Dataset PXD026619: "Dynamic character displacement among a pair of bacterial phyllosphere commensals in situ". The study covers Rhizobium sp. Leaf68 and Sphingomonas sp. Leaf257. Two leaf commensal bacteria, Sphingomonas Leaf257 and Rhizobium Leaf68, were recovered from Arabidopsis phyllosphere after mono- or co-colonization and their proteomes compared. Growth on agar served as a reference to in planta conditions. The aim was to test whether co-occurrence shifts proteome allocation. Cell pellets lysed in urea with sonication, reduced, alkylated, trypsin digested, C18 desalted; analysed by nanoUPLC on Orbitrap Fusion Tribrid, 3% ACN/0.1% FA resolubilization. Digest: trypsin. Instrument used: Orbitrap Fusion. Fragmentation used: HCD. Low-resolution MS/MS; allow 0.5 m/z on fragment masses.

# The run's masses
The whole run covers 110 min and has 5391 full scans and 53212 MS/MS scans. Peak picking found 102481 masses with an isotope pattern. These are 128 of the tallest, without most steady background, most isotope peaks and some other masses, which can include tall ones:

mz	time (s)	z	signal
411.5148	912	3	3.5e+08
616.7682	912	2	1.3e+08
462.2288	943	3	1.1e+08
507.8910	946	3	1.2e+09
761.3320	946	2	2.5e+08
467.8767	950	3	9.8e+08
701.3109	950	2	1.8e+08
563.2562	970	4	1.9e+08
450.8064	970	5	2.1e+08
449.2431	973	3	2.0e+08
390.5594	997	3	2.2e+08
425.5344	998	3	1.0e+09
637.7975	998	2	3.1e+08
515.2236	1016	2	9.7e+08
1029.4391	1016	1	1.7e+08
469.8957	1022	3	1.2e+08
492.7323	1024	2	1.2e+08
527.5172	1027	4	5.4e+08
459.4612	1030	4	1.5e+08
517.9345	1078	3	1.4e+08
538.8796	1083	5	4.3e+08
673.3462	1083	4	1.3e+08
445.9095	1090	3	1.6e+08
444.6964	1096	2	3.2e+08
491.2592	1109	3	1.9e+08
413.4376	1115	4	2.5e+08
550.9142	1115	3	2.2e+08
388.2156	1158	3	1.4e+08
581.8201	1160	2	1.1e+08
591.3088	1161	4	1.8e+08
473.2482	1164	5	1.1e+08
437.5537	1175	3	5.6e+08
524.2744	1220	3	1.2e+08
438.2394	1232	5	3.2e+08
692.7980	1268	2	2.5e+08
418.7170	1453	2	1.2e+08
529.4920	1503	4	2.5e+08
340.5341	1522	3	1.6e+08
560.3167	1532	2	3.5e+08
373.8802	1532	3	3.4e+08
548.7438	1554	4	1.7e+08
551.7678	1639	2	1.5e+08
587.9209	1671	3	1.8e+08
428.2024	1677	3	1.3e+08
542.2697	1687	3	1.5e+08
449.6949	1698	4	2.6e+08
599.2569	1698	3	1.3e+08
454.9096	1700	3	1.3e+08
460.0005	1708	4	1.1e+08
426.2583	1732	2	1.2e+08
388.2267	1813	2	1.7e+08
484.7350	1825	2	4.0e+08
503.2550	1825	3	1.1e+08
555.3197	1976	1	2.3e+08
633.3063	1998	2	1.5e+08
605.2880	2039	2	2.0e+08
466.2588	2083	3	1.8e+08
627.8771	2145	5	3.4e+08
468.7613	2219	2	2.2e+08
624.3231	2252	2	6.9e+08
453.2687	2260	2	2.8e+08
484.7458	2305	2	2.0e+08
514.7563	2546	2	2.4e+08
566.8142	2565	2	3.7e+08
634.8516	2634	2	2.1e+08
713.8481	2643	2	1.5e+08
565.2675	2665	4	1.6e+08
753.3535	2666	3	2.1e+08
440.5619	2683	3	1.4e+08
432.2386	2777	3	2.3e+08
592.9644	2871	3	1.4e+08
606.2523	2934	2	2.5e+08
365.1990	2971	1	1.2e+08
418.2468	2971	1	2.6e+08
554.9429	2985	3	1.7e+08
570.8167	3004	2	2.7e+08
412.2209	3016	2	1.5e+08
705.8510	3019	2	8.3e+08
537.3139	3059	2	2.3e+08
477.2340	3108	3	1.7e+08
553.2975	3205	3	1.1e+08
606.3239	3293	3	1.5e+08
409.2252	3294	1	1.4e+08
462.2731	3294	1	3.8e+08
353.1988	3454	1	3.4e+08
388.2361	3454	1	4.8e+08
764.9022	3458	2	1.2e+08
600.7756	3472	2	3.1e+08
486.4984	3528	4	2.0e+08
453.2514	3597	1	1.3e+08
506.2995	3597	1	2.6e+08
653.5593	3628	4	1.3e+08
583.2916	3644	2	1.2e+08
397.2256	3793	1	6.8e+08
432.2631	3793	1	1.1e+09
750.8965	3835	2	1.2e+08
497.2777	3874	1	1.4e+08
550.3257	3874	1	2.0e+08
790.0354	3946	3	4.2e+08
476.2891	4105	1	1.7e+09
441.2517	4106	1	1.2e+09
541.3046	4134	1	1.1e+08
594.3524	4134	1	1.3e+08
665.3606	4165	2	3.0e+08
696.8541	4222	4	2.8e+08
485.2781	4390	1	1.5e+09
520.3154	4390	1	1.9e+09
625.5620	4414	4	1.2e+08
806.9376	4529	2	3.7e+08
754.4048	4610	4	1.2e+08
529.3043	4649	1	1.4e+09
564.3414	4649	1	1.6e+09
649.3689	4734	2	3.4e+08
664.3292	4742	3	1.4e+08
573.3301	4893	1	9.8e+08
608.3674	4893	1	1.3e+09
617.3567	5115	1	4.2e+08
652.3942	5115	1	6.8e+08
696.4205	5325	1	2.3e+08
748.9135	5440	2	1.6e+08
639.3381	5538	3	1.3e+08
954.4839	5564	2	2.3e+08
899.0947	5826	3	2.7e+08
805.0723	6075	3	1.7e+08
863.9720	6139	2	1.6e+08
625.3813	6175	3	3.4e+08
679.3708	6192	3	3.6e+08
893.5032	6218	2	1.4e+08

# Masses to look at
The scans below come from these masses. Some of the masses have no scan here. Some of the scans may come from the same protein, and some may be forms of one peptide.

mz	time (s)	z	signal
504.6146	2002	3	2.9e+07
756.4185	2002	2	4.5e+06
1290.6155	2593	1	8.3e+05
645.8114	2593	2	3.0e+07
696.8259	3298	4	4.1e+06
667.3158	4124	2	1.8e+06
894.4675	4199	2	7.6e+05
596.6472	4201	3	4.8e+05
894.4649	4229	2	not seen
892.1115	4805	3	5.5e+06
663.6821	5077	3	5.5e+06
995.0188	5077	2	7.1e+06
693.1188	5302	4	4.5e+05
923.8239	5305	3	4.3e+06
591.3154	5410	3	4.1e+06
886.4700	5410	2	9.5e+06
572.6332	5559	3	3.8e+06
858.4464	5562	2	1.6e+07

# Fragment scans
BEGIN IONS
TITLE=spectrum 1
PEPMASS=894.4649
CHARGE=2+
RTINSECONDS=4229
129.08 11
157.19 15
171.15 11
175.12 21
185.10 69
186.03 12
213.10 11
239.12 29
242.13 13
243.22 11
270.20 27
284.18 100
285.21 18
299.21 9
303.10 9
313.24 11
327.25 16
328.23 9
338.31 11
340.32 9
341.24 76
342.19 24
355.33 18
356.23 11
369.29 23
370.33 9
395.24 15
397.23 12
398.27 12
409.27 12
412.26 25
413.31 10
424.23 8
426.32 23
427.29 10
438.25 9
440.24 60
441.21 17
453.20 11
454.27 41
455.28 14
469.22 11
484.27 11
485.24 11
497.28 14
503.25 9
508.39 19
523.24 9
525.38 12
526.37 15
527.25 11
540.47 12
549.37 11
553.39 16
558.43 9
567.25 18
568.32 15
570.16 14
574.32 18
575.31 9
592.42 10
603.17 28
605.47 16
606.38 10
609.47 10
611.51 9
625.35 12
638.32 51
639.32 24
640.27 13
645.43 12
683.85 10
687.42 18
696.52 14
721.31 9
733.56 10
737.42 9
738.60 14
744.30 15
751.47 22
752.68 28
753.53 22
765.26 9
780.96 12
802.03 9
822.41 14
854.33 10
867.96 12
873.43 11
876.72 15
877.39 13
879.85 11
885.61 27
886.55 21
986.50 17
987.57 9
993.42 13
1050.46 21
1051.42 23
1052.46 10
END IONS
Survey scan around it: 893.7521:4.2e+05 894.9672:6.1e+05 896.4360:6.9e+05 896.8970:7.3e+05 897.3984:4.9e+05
Match: IAVIGVGGAGGNAIANM(ox)MR
Posterior probability: 0.50
Close rivals: IAVIGVGGAGGNAIANMM(ox)R (0.50)
Ion assignments (first sequence):
175.12 y1
453.20 y3
567.25 y4
638.32 y5
751.47 y6
822.41 y7
993.42 y9
1050.46 y10
696.52 y15(2+)
185.10 b2
284.18 b3
397.23 b4
454.27 b5
553.39 b6
592.42 b7-18
369.29 a4
426.32 a5
525.38 a6
157.19 a2 or y1-18
885.61 precursor-18(2+)
455.28 b5+i
639.32 y5+i

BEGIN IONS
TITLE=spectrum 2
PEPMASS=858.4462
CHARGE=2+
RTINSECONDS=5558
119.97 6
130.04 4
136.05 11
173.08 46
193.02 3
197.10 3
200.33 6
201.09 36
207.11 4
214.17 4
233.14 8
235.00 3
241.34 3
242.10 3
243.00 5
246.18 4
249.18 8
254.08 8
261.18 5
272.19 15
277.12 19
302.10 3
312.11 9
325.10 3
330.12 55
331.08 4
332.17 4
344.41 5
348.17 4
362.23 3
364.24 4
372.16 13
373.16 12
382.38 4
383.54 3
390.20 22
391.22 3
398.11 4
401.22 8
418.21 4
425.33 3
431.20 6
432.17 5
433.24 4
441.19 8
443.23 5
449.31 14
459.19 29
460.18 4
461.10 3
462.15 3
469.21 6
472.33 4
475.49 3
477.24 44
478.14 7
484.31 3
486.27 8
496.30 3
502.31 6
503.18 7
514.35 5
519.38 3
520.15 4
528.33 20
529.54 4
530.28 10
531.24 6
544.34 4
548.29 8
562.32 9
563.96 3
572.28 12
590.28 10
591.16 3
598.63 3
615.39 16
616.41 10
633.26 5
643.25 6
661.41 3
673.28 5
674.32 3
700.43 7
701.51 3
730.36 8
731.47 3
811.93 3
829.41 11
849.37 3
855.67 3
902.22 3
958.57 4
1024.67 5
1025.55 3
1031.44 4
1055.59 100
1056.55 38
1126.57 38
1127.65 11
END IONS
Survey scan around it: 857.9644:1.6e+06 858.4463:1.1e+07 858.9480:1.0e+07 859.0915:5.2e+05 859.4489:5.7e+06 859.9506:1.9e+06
Match: SIEFIAPEVDELTPR
Posterior probability: 0.99
Ion assignments:
272.19 y2
373.16 y3
486.27 y4
615.39 y5
730.36 y6
829.41 y7
1055.59 y9
528.33 y9(2+)
1126.57 y10
201.09 b2
330.12 b3
477.24 b4
590.28 b5
661.41 b6
312.11 b3-18
459.19 b4-18
572.28 b5-18
643.25 b6-18
173.08 a2
302.10 a3
449.31 a4
562.32 a5
633.26 a6
119.97 imm. F
460.18 b4-18+i
478.14 b4+i
591.16 b5+i
731.47 y6+i
1056.55 y9+i
1127.65 y10+i

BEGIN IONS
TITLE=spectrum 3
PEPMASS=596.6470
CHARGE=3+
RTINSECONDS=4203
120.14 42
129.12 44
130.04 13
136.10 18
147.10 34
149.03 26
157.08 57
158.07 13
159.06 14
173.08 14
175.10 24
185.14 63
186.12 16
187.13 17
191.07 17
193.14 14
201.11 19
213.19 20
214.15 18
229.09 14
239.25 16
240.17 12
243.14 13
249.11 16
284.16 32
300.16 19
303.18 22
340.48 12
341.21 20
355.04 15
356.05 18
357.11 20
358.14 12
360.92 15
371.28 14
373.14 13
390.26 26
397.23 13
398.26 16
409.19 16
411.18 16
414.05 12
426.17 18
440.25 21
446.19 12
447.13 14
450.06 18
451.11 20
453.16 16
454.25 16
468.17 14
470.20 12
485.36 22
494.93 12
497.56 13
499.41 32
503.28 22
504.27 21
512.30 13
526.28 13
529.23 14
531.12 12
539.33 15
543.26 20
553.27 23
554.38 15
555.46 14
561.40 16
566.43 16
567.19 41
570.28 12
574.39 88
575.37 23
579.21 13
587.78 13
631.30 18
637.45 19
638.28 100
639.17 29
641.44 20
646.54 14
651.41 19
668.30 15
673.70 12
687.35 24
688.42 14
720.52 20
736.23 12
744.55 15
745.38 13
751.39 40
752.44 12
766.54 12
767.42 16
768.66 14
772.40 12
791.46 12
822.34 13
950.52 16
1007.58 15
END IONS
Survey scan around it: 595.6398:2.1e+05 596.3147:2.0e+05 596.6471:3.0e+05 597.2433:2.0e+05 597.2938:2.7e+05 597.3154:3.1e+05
Match: IAVIGVGGAGGNAIANMM(ox)R
Posterior probability: 0.50
Close rivals: IAVIGVGGAGGNAIANM(ox)MR (0.45)
Ion assignments (first sequence):
175.10 y1
453.16 y3
567.19 y4
638.28 y5
751.39 y6
822.34 y7
561.40 y11(2+)
185.14 b2
284.16 b3
397.23 b4
553.27 b6
398.26 b10(2+)
157.08 a2 or y1-18
668.30 b16(2+) or y14(2+)
639.17 y5+i
752.44 y6+i

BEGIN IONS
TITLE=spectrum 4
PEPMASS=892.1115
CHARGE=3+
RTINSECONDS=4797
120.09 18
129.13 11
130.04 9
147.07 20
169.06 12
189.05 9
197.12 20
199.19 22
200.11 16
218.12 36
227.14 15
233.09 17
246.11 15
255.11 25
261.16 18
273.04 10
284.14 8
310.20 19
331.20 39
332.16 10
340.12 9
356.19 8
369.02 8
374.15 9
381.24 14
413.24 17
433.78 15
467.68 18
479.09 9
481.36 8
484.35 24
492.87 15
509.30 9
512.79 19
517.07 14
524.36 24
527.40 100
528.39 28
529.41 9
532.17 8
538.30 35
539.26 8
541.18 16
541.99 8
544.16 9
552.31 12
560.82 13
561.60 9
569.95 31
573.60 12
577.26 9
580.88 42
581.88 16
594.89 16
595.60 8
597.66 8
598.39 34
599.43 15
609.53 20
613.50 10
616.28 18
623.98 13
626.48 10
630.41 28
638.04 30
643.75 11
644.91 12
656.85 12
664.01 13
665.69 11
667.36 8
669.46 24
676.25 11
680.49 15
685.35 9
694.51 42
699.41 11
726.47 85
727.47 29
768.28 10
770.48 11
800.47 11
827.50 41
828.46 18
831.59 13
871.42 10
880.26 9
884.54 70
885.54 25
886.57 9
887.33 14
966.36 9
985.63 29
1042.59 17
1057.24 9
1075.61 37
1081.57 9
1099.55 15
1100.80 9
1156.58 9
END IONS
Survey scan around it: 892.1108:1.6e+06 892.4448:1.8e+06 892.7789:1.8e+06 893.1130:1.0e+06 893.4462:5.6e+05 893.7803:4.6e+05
Match: LLEGSHMC(cam)FIAAGMGGGTGTGAAPVIAK
Posterior probability: 0.99
Ion assignments:
147.07 y1
218.12 y2
331.20 y3
527.40 y5
598.39 y6
669.46 y7
726.47 y8
827.50 y9
884.54 y10
985.63 y11
1042.59 y12
1099.55 y13
1156.58 y14
800.47 y19(2+)
227.14 b2
356.19 b3
413.24 b4
1075.61 b9
538.30 b9(2+)
594.89 b10(2+)
630.41 b11(2+)
694.51 b13(2+)
129.13 y1-18
1081.57 y13-18
569.95 y14-18(2+)
199.19 a2
120.09 imm. F
528.39 y5+i
599.43 y6+i
727.47 y8+i
828.46 y9+i
885.54 y10+i

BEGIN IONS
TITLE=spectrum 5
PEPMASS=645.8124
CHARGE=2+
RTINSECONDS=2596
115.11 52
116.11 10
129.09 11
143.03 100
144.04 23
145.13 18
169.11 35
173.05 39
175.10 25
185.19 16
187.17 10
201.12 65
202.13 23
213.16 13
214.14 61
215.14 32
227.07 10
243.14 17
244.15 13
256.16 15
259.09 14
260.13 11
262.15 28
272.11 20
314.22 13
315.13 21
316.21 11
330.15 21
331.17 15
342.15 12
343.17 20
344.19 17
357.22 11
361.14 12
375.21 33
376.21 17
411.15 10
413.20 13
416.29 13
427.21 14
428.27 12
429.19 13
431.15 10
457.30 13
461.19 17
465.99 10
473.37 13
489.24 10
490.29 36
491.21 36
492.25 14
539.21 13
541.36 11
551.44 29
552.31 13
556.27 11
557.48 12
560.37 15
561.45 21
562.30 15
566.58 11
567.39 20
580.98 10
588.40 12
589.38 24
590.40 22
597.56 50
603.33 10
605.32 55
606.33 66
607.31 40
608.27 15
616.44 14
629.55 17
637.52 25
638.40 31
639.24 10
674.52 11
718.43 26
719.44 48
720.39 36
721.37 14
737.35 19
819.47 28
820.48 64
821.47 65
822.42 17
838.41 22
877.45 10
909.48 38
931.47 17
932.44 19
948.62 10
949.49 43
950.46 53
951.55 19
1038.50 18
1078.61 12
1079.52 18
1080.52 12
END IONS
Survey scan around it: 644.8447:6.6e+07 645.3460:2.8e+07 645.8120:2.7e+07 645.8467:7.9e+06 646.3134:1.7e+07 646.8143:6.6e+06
Match: AAAEETIDDLSR
Posterior probability: 0.99
Ion assignments:
175.10 y1
262.15 y2
375.21 y3
490.29 y4
605.32 y5
718.43 y6
819.47 y7
948.62 y8
143.03 b2
214.14 b3
343.17 b4
357.22 y3-18
931.47 y8-17
115.11 a2

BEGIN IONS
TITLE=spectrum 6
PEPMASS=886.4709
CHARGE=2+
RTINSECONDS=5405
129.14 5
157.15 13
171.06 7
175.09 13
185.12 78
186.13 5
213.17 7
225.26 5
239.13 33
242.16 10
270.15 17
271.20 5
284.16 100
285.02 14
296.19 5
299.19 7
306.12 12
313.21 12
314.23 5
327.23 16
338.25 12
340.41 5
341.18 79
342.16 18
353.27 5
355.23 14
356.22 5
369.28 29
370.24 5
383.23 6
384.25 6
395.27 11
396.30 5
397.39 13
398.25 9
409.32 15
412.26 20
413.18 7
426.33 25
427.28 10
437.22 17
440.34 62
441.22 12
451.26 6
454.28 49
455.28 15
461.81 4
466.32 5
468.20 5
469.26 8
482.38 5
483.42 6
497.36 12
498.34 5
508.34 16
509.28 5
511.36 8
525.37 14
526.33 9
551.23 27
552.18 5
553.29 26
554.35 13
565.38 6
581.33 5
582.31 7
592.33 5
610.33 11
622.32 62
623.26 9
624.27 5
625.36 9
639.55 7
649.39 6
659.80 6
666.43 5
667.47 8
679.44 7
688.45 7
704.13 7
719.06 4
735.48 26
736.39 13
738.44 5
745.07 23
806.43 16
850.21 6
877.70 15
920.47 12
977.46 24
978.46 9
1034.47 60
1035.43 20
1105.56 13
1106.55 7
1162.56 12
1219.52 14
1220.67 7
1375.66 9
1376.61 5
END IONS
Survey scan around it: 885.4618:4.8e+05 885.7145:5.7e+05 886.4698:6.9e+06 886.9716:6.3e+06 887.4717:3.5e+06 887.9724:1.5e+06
Match: IAVIGVGGAGGNAIANMMR
Posterior probability: 0.99
Ion assignments:
175.09 y1
306.12 y2
437.22 y3
551.23 y4
622.32 y5
735.48 y6
806.43 y7
920.47 y8
977.46 y9
1034.47 y10
1105.56 y11
1162.56 y12
1219.52 y13
659.80 y14(2+)
1375.66 y15
688.45 y15(2+)
745.07 y16(2+)
185.12 b2
284.16 b3
397.39 b4
454.28 b5
667.47 b8
738.44 b9
592.33 b7-18
649.39 b8-18
369.28 a4
426.33 a5
525.37 a6
639.55 a8
157.15 a2 or y1-18
553.29 b6 or y11(2+)
610.33 b7 or y13(2+)
877.70 precursor-18(2+)
455.28 b5+i
552.18 y4+i
623.26 y5+i
736.39 y6+i
978.46 y9+i
1035.43 y10+i
1106.55 y11+i
1220.67 y13+i
1376.61 y15+i

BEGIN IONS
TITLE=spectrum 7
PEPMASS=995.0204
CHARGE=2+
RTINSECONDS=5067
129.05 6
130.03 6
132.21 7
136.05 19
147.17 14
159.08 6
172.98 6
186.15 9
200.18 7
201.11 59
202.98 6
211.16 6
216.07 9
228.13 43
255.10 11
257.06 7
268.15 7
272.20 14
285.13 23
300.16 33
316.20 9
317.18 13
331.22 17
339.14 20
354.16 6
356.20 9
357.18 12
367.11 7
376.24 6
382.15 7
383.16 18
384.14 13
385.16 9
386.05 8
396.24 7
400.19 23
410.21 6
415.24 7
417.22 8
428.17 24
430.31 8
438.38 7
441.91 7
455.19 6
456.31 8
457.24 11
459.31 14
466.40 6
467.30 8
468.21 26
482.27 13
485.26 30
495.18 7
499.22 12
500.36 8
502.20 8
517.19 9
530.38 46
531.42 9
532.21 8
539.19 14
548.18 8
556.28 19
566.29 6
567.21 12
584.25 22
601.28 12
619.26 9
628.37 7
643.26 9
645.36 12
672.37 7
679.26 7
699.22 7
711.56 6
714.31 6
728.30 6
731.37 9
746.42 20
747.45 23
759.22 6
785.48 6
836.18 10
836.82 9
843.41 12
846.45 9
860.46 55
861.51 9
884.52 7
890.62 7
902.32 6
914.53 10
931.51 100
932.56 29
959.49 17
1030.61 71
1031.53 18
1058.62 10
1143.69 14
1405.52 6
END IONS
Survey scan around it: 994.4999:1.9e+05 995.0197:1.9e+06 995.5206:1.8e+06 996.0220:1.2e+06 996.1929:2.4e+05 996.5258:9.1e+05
Match: AEVQGVDFLVANTDAQALK
Posterior probability: 0.99
Ion assignments:
147.17 y1
331.22 y3
459.31 y4
530.38 y5
645.36 y6
746.42 y7
860.46 y8
931.51 y9
466.40 y9(2+)
1030.61 y10
1143.69 y11
201.11 b2
300.16 b3
428.17 b4
485.26 b5
584.25 b6
699.22 b7
846.45 b8
959.49 b9
1058.62 b10
129.05 y1-18
130.03 y1-17
628.37 y6-17
843.41 y8-17
410.21 b4-18
467.30 b5-18
468.21 b5-17
566.29 b6-18
567.21 b6-17
272.20 a3
400.19 a4
457.24 a5
556.28 a6
531.42 y5+i
861.51 y8+i
932.56 y9+i
1031.53 y10+i

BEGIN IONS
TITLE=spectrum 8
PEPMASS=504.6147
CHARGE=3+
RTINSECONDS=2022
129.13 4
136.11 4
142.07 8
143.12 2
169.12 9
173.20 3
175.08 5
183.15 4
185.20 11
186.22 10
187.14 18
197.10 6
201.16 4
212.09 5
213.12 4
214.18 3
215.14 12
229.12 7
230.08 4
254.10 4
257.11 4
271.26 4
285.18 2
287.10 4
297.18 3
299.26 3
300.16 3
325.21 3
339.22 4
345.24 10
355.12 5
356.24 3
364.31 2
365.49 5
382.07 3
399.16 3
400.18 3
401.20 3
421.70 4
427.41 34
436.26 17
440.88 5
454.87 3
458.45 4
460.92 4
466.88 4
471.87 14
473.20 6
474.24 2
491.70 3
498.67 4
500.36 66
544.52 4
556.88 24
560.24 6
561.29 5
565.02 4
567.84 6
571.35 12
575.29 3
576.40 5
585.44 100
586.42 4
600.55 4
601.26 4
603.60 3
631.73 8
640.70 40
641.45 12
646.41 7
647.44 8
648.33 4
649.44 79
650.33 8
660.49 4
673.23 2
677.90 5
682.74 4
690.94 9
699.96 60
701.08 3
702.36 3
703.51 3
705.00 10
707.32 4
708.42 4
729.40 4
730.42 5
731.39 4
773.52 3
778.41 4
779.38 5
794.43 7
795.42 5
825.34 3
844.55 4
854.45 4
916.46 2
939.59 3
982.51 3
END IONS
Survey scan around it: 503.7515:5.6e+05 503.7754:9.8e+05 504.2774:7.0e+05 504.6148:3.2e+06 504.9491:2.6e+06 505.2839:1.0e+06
Match: ITQGLGAGSRPEIGR
Posterior probability: 0.99
Ion assignments:
175.08 y1
345.24 y3
571.35 y5
436.26 y8(2+)
500.36 y10(2+)
556.88 y11(2+)
585.44 y12(2+)
649.44 y13(2+)
699.96 y14(2+)
215.14 b2
400.18 b4
640.70 b13(2+)
690.94 y14-18(2+)
187.14 a2
427.41 y8-18(2+) or y13-18(3+)

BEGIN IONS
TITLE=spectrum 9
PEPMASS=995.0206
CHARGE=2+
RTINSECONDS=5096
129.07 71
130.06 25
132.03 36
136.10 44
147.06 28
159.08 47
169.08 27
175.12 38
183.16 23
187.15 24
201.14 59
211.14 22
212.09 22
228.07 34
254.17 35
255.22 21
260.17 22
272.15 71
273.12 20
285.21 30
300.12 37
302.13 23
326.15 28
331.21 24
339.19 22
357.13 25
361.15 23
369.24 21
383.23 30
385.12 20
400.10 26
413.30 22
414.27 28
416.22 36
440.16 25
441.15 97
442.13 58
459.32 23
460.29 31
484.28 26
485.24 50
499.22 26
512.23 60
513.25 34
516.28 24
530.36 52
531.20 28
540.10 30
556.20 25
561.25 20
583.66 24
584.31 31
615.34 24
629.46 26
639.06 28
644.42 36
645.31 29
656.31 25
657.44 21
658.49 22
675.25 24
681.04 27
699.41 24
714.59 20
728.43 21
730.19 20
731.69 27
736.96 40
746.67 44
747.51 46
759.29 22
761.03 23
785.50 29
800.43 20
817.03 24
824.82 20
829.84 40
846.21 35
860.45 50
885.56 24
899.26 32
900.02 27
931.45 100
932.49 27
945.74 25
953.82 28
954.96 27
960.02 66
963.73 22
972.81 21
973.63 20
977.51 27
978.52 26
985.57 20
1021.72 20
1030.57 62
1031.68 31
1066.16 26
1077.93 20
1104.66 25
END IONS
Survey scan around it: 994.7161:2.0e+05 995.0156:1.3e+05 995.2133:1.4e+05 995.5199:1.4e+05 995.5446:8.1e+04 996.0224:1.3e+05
Same precursor as scan 7 and at about the same time. The peaks in common include scan 7's b7, y1, y3, y4, y5, y8, y9 and y10.
Match: AEVQGVDFLVANTDAQALK
Posterior probability: 0.98
Ion assignments:
147.06 y1
260.17 y2
331.21 y3
459.32 y4
530.36 y5
860.45 y8
931.45 y9
1030.57 y10
201.14 b2
300.12 b3
485.24 b5
584.31 b6
699.41 b7
129.07 y1-18
512.23 y5-18
728.43 y7-18
183.16 b2-18
272.15 a3
932.49 y9+i
1031.68 y10+i

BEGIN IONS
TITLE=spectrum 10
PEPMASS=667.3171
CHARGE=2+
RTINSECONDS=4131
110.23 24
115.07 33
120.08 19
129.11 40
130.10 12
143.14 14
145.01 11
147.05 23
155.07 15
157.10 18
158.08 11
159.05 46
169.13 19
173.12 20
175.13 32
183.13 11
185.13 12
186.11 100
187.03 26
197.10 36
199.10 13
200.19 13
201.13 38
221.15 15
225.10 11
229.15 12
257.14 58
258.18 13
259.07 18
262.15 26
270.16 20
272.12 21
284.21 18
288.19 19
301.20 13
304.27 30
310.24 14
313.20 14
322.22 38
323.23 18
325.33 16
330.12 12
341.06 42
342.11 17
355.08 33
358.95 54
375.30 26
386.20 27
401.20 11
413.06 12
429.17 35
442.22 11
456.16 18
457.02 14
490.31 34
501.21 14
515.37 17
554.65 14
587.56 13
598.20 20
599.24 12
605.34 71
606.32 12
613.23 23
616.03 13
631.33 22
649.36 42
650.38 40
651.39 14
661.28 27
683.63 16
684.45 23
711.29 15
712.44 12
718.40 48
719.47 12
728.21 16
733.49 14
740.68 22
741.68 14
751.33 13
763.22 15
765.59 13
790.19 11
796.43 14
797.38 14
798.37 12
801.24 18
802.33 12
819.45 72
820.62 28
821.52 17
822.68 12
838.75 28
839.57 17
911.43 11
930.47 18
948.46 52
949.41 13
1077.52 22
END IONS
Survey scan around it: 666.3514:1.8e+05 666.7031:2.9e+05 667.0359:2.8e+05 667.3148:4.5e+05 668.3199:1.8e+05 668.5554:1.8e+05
Relative to scan 5, the neutral mass is about 43.01 Da heavier. Recurring here: that scan's y1, y2, y3, y4, y5, y6, y7 and y8. Moved by the same mass: that scan's b2 to 186.11, b3 to 257.14, b4 to 386.20.
Match: (carb)-AAAEETIDDLSR
Posterior probability: 0.90
Ion assignments:
175.13 y1
262.15 y2
375.30 y3
490.31 y4
605.34 y5
718.40 y6
819.45 y7
948.46 y8
1077.52 y9
115.07 b1
186.11 b2
257.14 b3
386.20 b4
515.37 b5
157.10 y1-18
930.47 y8-18
229.15 a3
606.32 y5+i
719.47 y6+i
820.62 y7+i
949.41 y8+i

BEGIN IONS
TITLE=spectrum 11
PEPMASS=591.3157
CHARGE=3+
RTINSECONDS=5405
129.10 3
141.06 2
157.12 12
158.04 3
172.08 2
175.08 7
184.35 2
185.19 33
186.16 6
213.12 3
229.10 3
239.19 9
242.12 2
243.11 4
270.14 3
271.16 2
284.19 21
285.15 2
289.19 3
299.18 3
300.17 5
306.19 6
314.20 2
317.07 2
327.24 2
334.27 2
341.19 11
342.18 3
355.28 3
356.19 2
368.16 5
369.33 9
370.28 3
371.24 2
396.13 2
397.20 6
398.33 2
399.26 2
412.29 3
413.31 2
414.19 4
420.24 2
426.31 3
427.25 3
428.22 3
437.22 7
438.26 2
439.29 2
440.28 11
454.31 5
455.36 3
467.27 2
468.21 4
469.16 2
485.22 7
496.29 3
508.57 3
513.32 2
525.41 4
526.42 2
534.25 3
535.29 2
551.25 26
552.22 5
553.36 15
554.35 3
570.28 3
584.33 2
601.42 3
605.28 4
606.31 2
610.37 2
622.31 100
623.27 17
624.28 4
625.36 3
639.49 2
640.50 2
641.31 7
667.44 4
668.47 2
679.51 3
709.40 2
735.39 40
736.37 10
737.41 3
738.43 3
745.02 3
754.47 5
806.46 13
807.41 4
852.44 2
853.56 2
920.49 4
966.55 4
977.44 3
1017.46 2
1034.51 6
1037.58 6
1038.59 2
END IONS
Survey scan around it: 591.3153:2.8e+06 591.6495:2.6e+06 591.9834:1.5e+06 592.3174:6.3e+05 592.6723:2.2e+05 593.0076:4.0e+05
Same neutral mass as scan 6, in a different charge state and at about the same time. Recurring here: scan 6's y3, y4, y5, y6, y7, y8, y9 and y10.
Match: IAVIGVGGAGGNAIANMMR
Posterior probability: 0.99
Ion assignments:
175.08 y1
306.19 y2
437.22 y3
551.25 y4
622.31 y5
735.39 y6
806.46 y7
920.49 y8
977.44 y9
1034.51 y10
185.19 b2
284.19 b3
397.20 b4
454.31 b5
610.37 b7
667.44 b8
738.43 b9
852.44 b11
966.55 b12
1037.58 b13
289.19 y2-17
534.25 y4-17
605.28 y5-17
369.33 a4
157.12 a2 or y1-18
553.36 b6 or y11(2+)
438.26 y3+i
552.22 y4+i
623.27 y5+i
668.47 b8+i
736.37 y6+i
807.41 y7+i
1038.59 b13+i

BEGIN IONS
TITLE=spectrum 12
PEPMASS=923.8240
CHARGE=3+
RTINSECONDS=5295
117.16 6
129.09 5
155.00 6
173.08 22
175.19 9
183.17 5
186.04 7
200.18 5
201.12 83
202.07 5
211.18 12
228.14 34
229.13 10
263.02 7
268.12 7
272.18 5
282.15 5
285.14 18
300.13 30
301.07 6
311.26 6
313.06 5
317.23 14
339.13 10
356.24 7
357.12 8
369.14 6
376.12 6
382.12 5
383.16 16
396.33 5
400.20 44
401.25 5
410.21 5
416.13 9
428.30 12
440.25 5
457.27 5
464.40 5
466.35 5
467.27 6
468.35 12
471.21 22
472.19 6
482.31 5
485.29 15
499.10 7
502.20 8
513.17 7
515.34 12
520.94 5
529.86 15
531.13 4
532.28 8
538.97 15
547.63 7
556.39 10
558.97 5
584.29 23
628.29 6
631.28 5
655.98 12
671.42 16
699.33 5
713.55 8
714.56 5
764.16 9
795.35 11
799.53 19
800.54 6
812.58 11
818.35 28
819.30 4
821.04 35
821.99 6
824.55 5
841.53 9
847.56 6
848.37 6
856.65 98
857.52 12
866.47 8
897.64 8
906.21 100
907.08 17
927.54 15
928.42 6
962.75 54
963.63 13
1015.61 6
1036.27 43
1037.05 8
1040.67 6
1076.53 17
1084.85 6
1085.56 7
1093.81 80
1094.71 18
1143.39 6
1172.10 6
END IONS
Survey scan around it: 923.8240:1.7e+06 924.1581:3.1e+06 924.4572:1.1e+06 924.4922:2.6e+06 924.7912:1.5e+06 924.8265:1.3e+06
Compared with scan 9, the neutral mass is about 780.42 Da heavier. Shared peaks include that scan's b2, b3, b5 and b7. Moved by the same mass: scan 9's y1 to 927.54 (y8 here), y2 to 1040.67 (y9 here).
Match: AEVQGVDFLVANTDAQALKQSIAPQR
Posterior probability: 0.99
Ion assignments:
175.19 y1
400.20 y3
471.21 y4
671.42 y6
799.53 y7
927.54 y8
1040.67 y9
655.98 y12(2+)
713.55 y13(2+)
764.16 y14(2+)
821.04 y15(2+)
856.65 y16(2+)
906.21 y17(2+)
962.75 y18(2+)
1036.27 y19(2+)
201.12 b2
300.13 b3
428.30 b4
485.29 b5
699.33 b7
529.86 b10(2+)
285.14 y2-18
383.16 y3-17
183.17 b2-18
282.15 b3-18
410.21 b4-18
467.27 b5-18
173.08 a2
272.18 a3
457.27 a5
584.29 b6 or y5
818.35 a8 or y23-18(3+)
1093.81 y20(2+) or b21(2+)
401.25 y3+i
472.19 y4+i
800.54 y7+i
928.42 y8+i

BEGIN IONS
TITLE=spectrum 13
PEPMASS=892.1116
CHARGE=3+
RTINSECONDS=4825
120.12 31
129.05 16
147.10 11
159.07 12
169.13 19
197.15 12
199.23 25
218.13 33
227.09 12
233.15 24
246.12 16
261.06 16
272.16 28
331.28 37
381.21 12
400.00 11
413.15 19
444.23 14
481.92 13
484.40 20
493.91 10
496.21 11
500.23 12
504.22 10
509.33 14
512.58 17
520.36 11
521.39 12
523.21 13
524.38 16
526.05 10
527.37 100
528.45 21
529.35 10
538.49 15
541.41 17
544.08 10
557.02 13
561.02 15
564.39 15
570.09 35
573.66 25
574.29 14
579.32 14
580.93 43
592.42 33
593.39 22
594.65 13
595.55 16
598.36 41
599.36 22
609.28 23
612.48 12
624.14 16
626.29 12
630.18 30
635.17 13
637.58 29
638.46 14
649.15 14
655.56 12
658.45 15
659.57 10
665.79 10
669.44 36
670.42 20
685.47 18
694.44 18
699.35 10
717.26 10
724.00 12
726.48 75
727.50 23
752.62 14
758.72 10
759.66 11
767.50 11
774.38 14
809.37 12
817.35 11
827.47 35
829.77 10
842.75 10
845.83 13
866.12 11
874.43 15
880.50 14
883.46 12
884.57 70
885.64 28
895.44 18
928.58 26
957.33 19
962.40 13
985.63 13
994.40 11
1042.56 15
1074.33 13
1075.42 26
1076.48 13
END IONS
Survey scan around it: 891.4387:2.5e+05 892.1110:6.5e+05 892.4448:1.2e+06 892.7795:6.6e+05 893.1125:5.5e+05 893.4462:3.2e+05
The same precursor as scan 4 and at about the same time. The peaks in common include that scan's y5, y6, y7, y8, y9, y10, y11 and y12.
Match: LLEGSHMC(cam)FIAAGMGGGTGTGAAPVIAK
Posterior probability: 0.99
Ion assignments:
147.10 y1
218.13 y2
331.28 y3
527.37 y5
598.36 y6
669.44 y7
726.48 y8
827.47 y9
884.57 y10
985.63 y11
1042.56 y12
500.23 b5
1075.42 b9
538.49 b9(2+)
630.18 b11(2+)
665.79 b12(2+)
694.44 b13(2+)
509.33 y5-18
199.23 a2
120.12 imm. F
528.45 y5+i
670.42 y7+i
727.50 y8+i
885.64 y10+i
1076.48 b9+i

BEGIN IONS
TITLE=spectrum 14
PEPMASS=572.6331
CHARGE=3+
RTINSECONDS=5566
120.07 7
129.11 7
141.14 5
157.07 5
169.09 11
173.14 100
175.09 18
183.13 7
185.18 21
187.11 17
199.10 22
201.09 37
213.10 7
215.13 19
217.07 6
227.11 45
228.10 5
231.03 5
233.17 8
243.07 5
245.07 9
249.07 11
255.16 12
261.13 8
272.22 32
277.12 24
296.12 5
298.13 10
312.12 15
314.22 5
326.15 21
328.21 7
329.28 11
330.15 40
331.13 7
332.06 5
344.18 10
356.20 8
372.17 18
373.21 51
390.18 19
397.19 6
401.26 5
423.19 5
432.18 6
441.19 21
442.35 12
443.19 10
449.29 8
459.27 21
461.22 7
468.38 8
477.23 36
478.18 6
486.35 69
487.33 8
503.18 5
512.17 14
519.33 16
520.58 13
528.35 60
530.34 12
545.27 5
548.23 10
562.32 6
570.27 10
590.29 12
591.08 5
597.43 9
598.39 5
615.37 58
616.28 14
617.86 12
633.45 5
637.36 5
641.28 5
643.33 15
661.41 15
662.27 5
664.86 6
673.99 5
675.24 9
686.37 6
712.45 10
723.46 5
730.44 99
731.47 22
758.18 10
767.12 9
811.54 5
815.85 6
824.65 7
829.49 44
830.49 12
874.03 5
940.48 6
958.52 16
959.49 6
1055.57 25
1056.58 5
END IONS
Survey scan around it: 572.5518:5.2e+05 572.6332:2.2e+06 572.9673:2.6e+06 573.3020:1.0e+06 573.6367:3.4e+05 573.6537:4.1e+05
Same neutral mass as scan 2, in a different charge state and at about the same time. The peaks in common include scan 2's y2, y3, y4, y5, y6, y7, y9 and y9(2+).
Match: SIEFIAPEVDELTPR
Posterior probability: 0.99
Ion assignments:
175.09 y1
272.22 y2
373.21 y3
187.11 y3(2+)
486.35 y4
615.37 y5
730.44 y6
829.49 y7
958.52 y8
1055.57 y9
528.35 y9(2+)
201.09 b2
330.15 b3
477.23 b4
590.29 b5
661.41 b6
255.16 y2-17
356.20 y3-17
468.38 y4-18
940.48 y8-18
519.33 y9-18(2+)
183.13 b2-18
312.12 b3-18
459.27 b4-18
643.33 b6-18
173.14 a2
449.29 a4
120.07 imm. F
478.18 b4+i
487.33 y4+i
616.28 y5+i
662.27 b6+i
731.47 y6+i
830.49 y7+i
959.49 y8+i
1056.58 y9+i

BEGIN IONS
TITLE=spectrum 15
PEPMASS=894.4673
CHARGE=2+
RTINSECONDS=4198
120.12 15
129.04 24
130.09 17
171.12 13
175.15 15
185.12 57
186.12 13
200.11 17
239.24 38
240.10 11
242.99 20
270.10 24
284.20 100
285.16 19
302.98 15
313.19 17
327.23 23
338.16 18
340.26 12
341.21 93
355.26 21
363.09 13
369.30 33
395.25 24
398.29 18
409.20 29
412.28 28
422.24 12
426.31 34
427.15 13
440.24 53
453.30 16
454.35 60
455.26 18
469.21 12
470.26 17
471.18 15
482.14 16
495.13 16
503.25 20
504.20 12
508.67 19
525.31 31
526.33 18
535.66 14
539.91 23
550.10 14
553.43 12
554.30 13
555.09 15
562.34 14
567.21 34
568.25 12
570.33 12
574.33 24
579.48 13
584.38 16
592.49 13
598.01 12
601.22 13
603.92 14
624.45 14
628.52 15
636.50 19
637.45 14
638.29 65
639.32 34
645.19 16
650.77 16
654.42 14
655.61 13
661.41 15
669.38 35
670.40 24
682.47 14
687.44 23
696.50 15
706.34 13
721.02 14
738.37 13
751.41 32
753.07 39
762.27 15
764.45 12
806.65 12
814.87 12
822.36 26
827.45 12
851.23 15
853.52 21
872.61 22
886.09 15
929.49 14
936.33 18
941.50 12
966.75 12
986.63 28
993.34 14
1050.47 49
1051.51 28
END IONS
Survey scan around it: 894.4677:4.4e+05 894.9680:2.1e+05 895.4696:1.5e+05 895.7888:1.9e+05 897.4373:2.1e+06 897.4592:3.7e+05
Against scan 6, this peptide measures about 15.99 Da heavier. Shared peaks include that scan's b2, b3, b5, b9 and y1. Moved by the same mass: that scan's y3 to 453.30, y4 to 567.21, y5 to 638.29, y6 to 751.41, y7 to 822.36.
Match: IAVIGVGGAGGNAIANMM(ox)R
Posterior probability: 0.50
Close rivals: IAVIGVGGAGGNAIANM(ox)MR (0.45)
Ion assignments (first sequence):
175.15 y1
453.30 y3
567.21 y4
638.29 y5
751.41 y6
822.36 y7
936.33 y8
1050.47 y10
696.50 y15(2+)
753.07 y16(2+)
185.12 b2
284.20 b3
454.35 b5
553.43 b6
738.37 b9
369.30 a4
426.31 a5
455.26 b5+i
568.25 y4+i
639.32 y5+i
1051.51 y10+i

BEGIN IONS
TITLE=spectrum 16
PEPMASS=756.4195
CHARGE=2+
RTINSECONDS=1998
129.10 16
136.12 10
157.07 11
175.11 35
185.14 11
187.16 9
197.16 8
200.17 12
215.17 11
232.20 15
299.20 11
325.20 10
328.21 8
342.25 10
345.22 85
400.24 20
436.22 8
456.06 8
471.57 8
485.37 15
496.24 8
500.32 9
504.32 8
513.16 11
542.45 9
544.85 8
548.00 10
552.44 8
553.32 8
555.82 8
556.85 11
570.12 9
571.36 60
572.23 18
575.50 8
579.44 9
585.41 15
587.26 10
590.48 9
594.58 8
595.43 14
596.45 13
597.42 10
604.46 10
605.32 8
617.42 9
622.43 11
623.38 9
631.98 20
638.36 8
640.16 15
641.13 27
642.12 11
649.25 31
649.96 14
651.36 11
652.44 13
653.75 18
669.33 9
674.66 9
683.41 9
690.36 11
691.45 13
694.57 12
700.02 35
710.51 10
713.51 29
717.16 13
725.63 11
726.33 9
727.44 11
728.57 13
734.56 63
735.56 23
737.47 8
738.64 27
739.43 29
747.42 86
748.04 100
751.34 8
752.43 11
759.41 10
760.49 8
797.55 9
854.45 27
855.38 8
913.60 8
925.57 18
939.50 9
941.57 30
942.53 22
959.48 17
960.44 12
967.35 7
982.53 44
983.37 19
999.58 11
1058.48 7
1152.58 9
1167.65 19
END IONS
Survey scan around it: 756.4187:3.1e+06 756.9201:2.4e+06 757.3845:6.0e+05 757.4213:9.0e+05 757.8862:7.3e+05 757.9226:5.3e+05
The same neutral mass as scan 8, in a different charge state and at about the same time. Shared peaks include that scan's y3, y5, y8(2+), y10(2+), y11(2+), y12(2+), y13(2+) and y14(2+).
Match: ITQGLGAGSRPEIGR
Posterior probability: 0.99
Ion assignments:
175.11 y1
232.20 y2
345.22 y3
571.36 y5
727.44 y6
436.22 y8(2+)
942.53 y9
999.58 y10
500.32 y10(2+)
556.85 y11(2+)
585.41 y12(2+)
649.25 y13(2+)
700.02 y14(2+)
215.17 b2
400.24 b4
941.57 b10
1167.65 b12
328.21 y3-17
854.45 y8-17
982.53 y10-17
197.16 b2-18
325.20 b3-18
496.24 b5-17
552.44 b6-18
187.16 a2
485.37 a5
747.42 precursor-18(2+)
572.23 y5+i
855.38 y8-17+i
983.37 y10-17+i

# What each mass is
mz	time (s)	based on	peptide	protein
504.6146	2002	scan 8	ITQGLGAGSRPEIGR	ftsZ
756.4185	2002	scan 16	ITQGLGAGSRPEIGR	ftsZ
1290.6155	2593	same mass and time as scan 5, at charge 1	AAAEETIDDLSR	ftsZ
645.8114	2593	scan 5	AAAEETIDDLSR	ftsZ
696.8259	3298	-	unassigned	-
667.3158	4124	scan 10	(carb)-AAAEETIDDLSR	ftsZ
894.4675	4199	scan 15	IAVIGVGGAGGNAIANMM(ox)R (site uncertain)	ftsZ
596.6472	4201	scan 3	IAVIGVGGAGGNAIANMM(ox)R (site uncertain)	ftsZ
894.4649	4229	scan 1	IAVIGVGGAGGNAIANM(ox)MR (site uncertain)	ftsZ
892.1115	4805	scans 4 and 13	LLEGSHMC(cam)FIAAGMGGGTGTGAAPVIAK	ftsZ
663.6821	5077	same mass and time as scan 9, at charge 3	AEVQGVDFLVANTDAQALK	ftsZ
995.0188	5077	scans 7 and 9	AEVQGVDFLVANTDAQALK	ftsZ
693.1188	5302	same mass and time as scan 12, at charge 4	AEVQGVDFLVANTDAQALKQSIAPQR	ftsZ
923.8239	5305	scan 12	AEVQGVDFLVANTDAQALKQSIAPQR	ftsZ
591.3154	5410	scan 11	IAVIGVGGAGGNAIANMMR	ftsZ
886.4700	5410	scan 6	IAVIGVGGAGGNAIANMMR	ftsZ
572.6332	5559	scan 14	SIEFIAPEVDELTPR	ftsZ
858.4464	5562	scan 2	SIEFIAPEVDELTPR	ftsZ

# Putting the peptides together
- Scans 1, 2, 3, 4, 5, 6, 7, 8, 9, 10, 11, 12, 13, 14, 15 and 16: 7 peptides of Cell division protein FtsZ (ftsZ, A0ABU5LRY7, Sphingomonas sanguinis). These scans cover residues 2-61 and 68-122 of its 509 residues.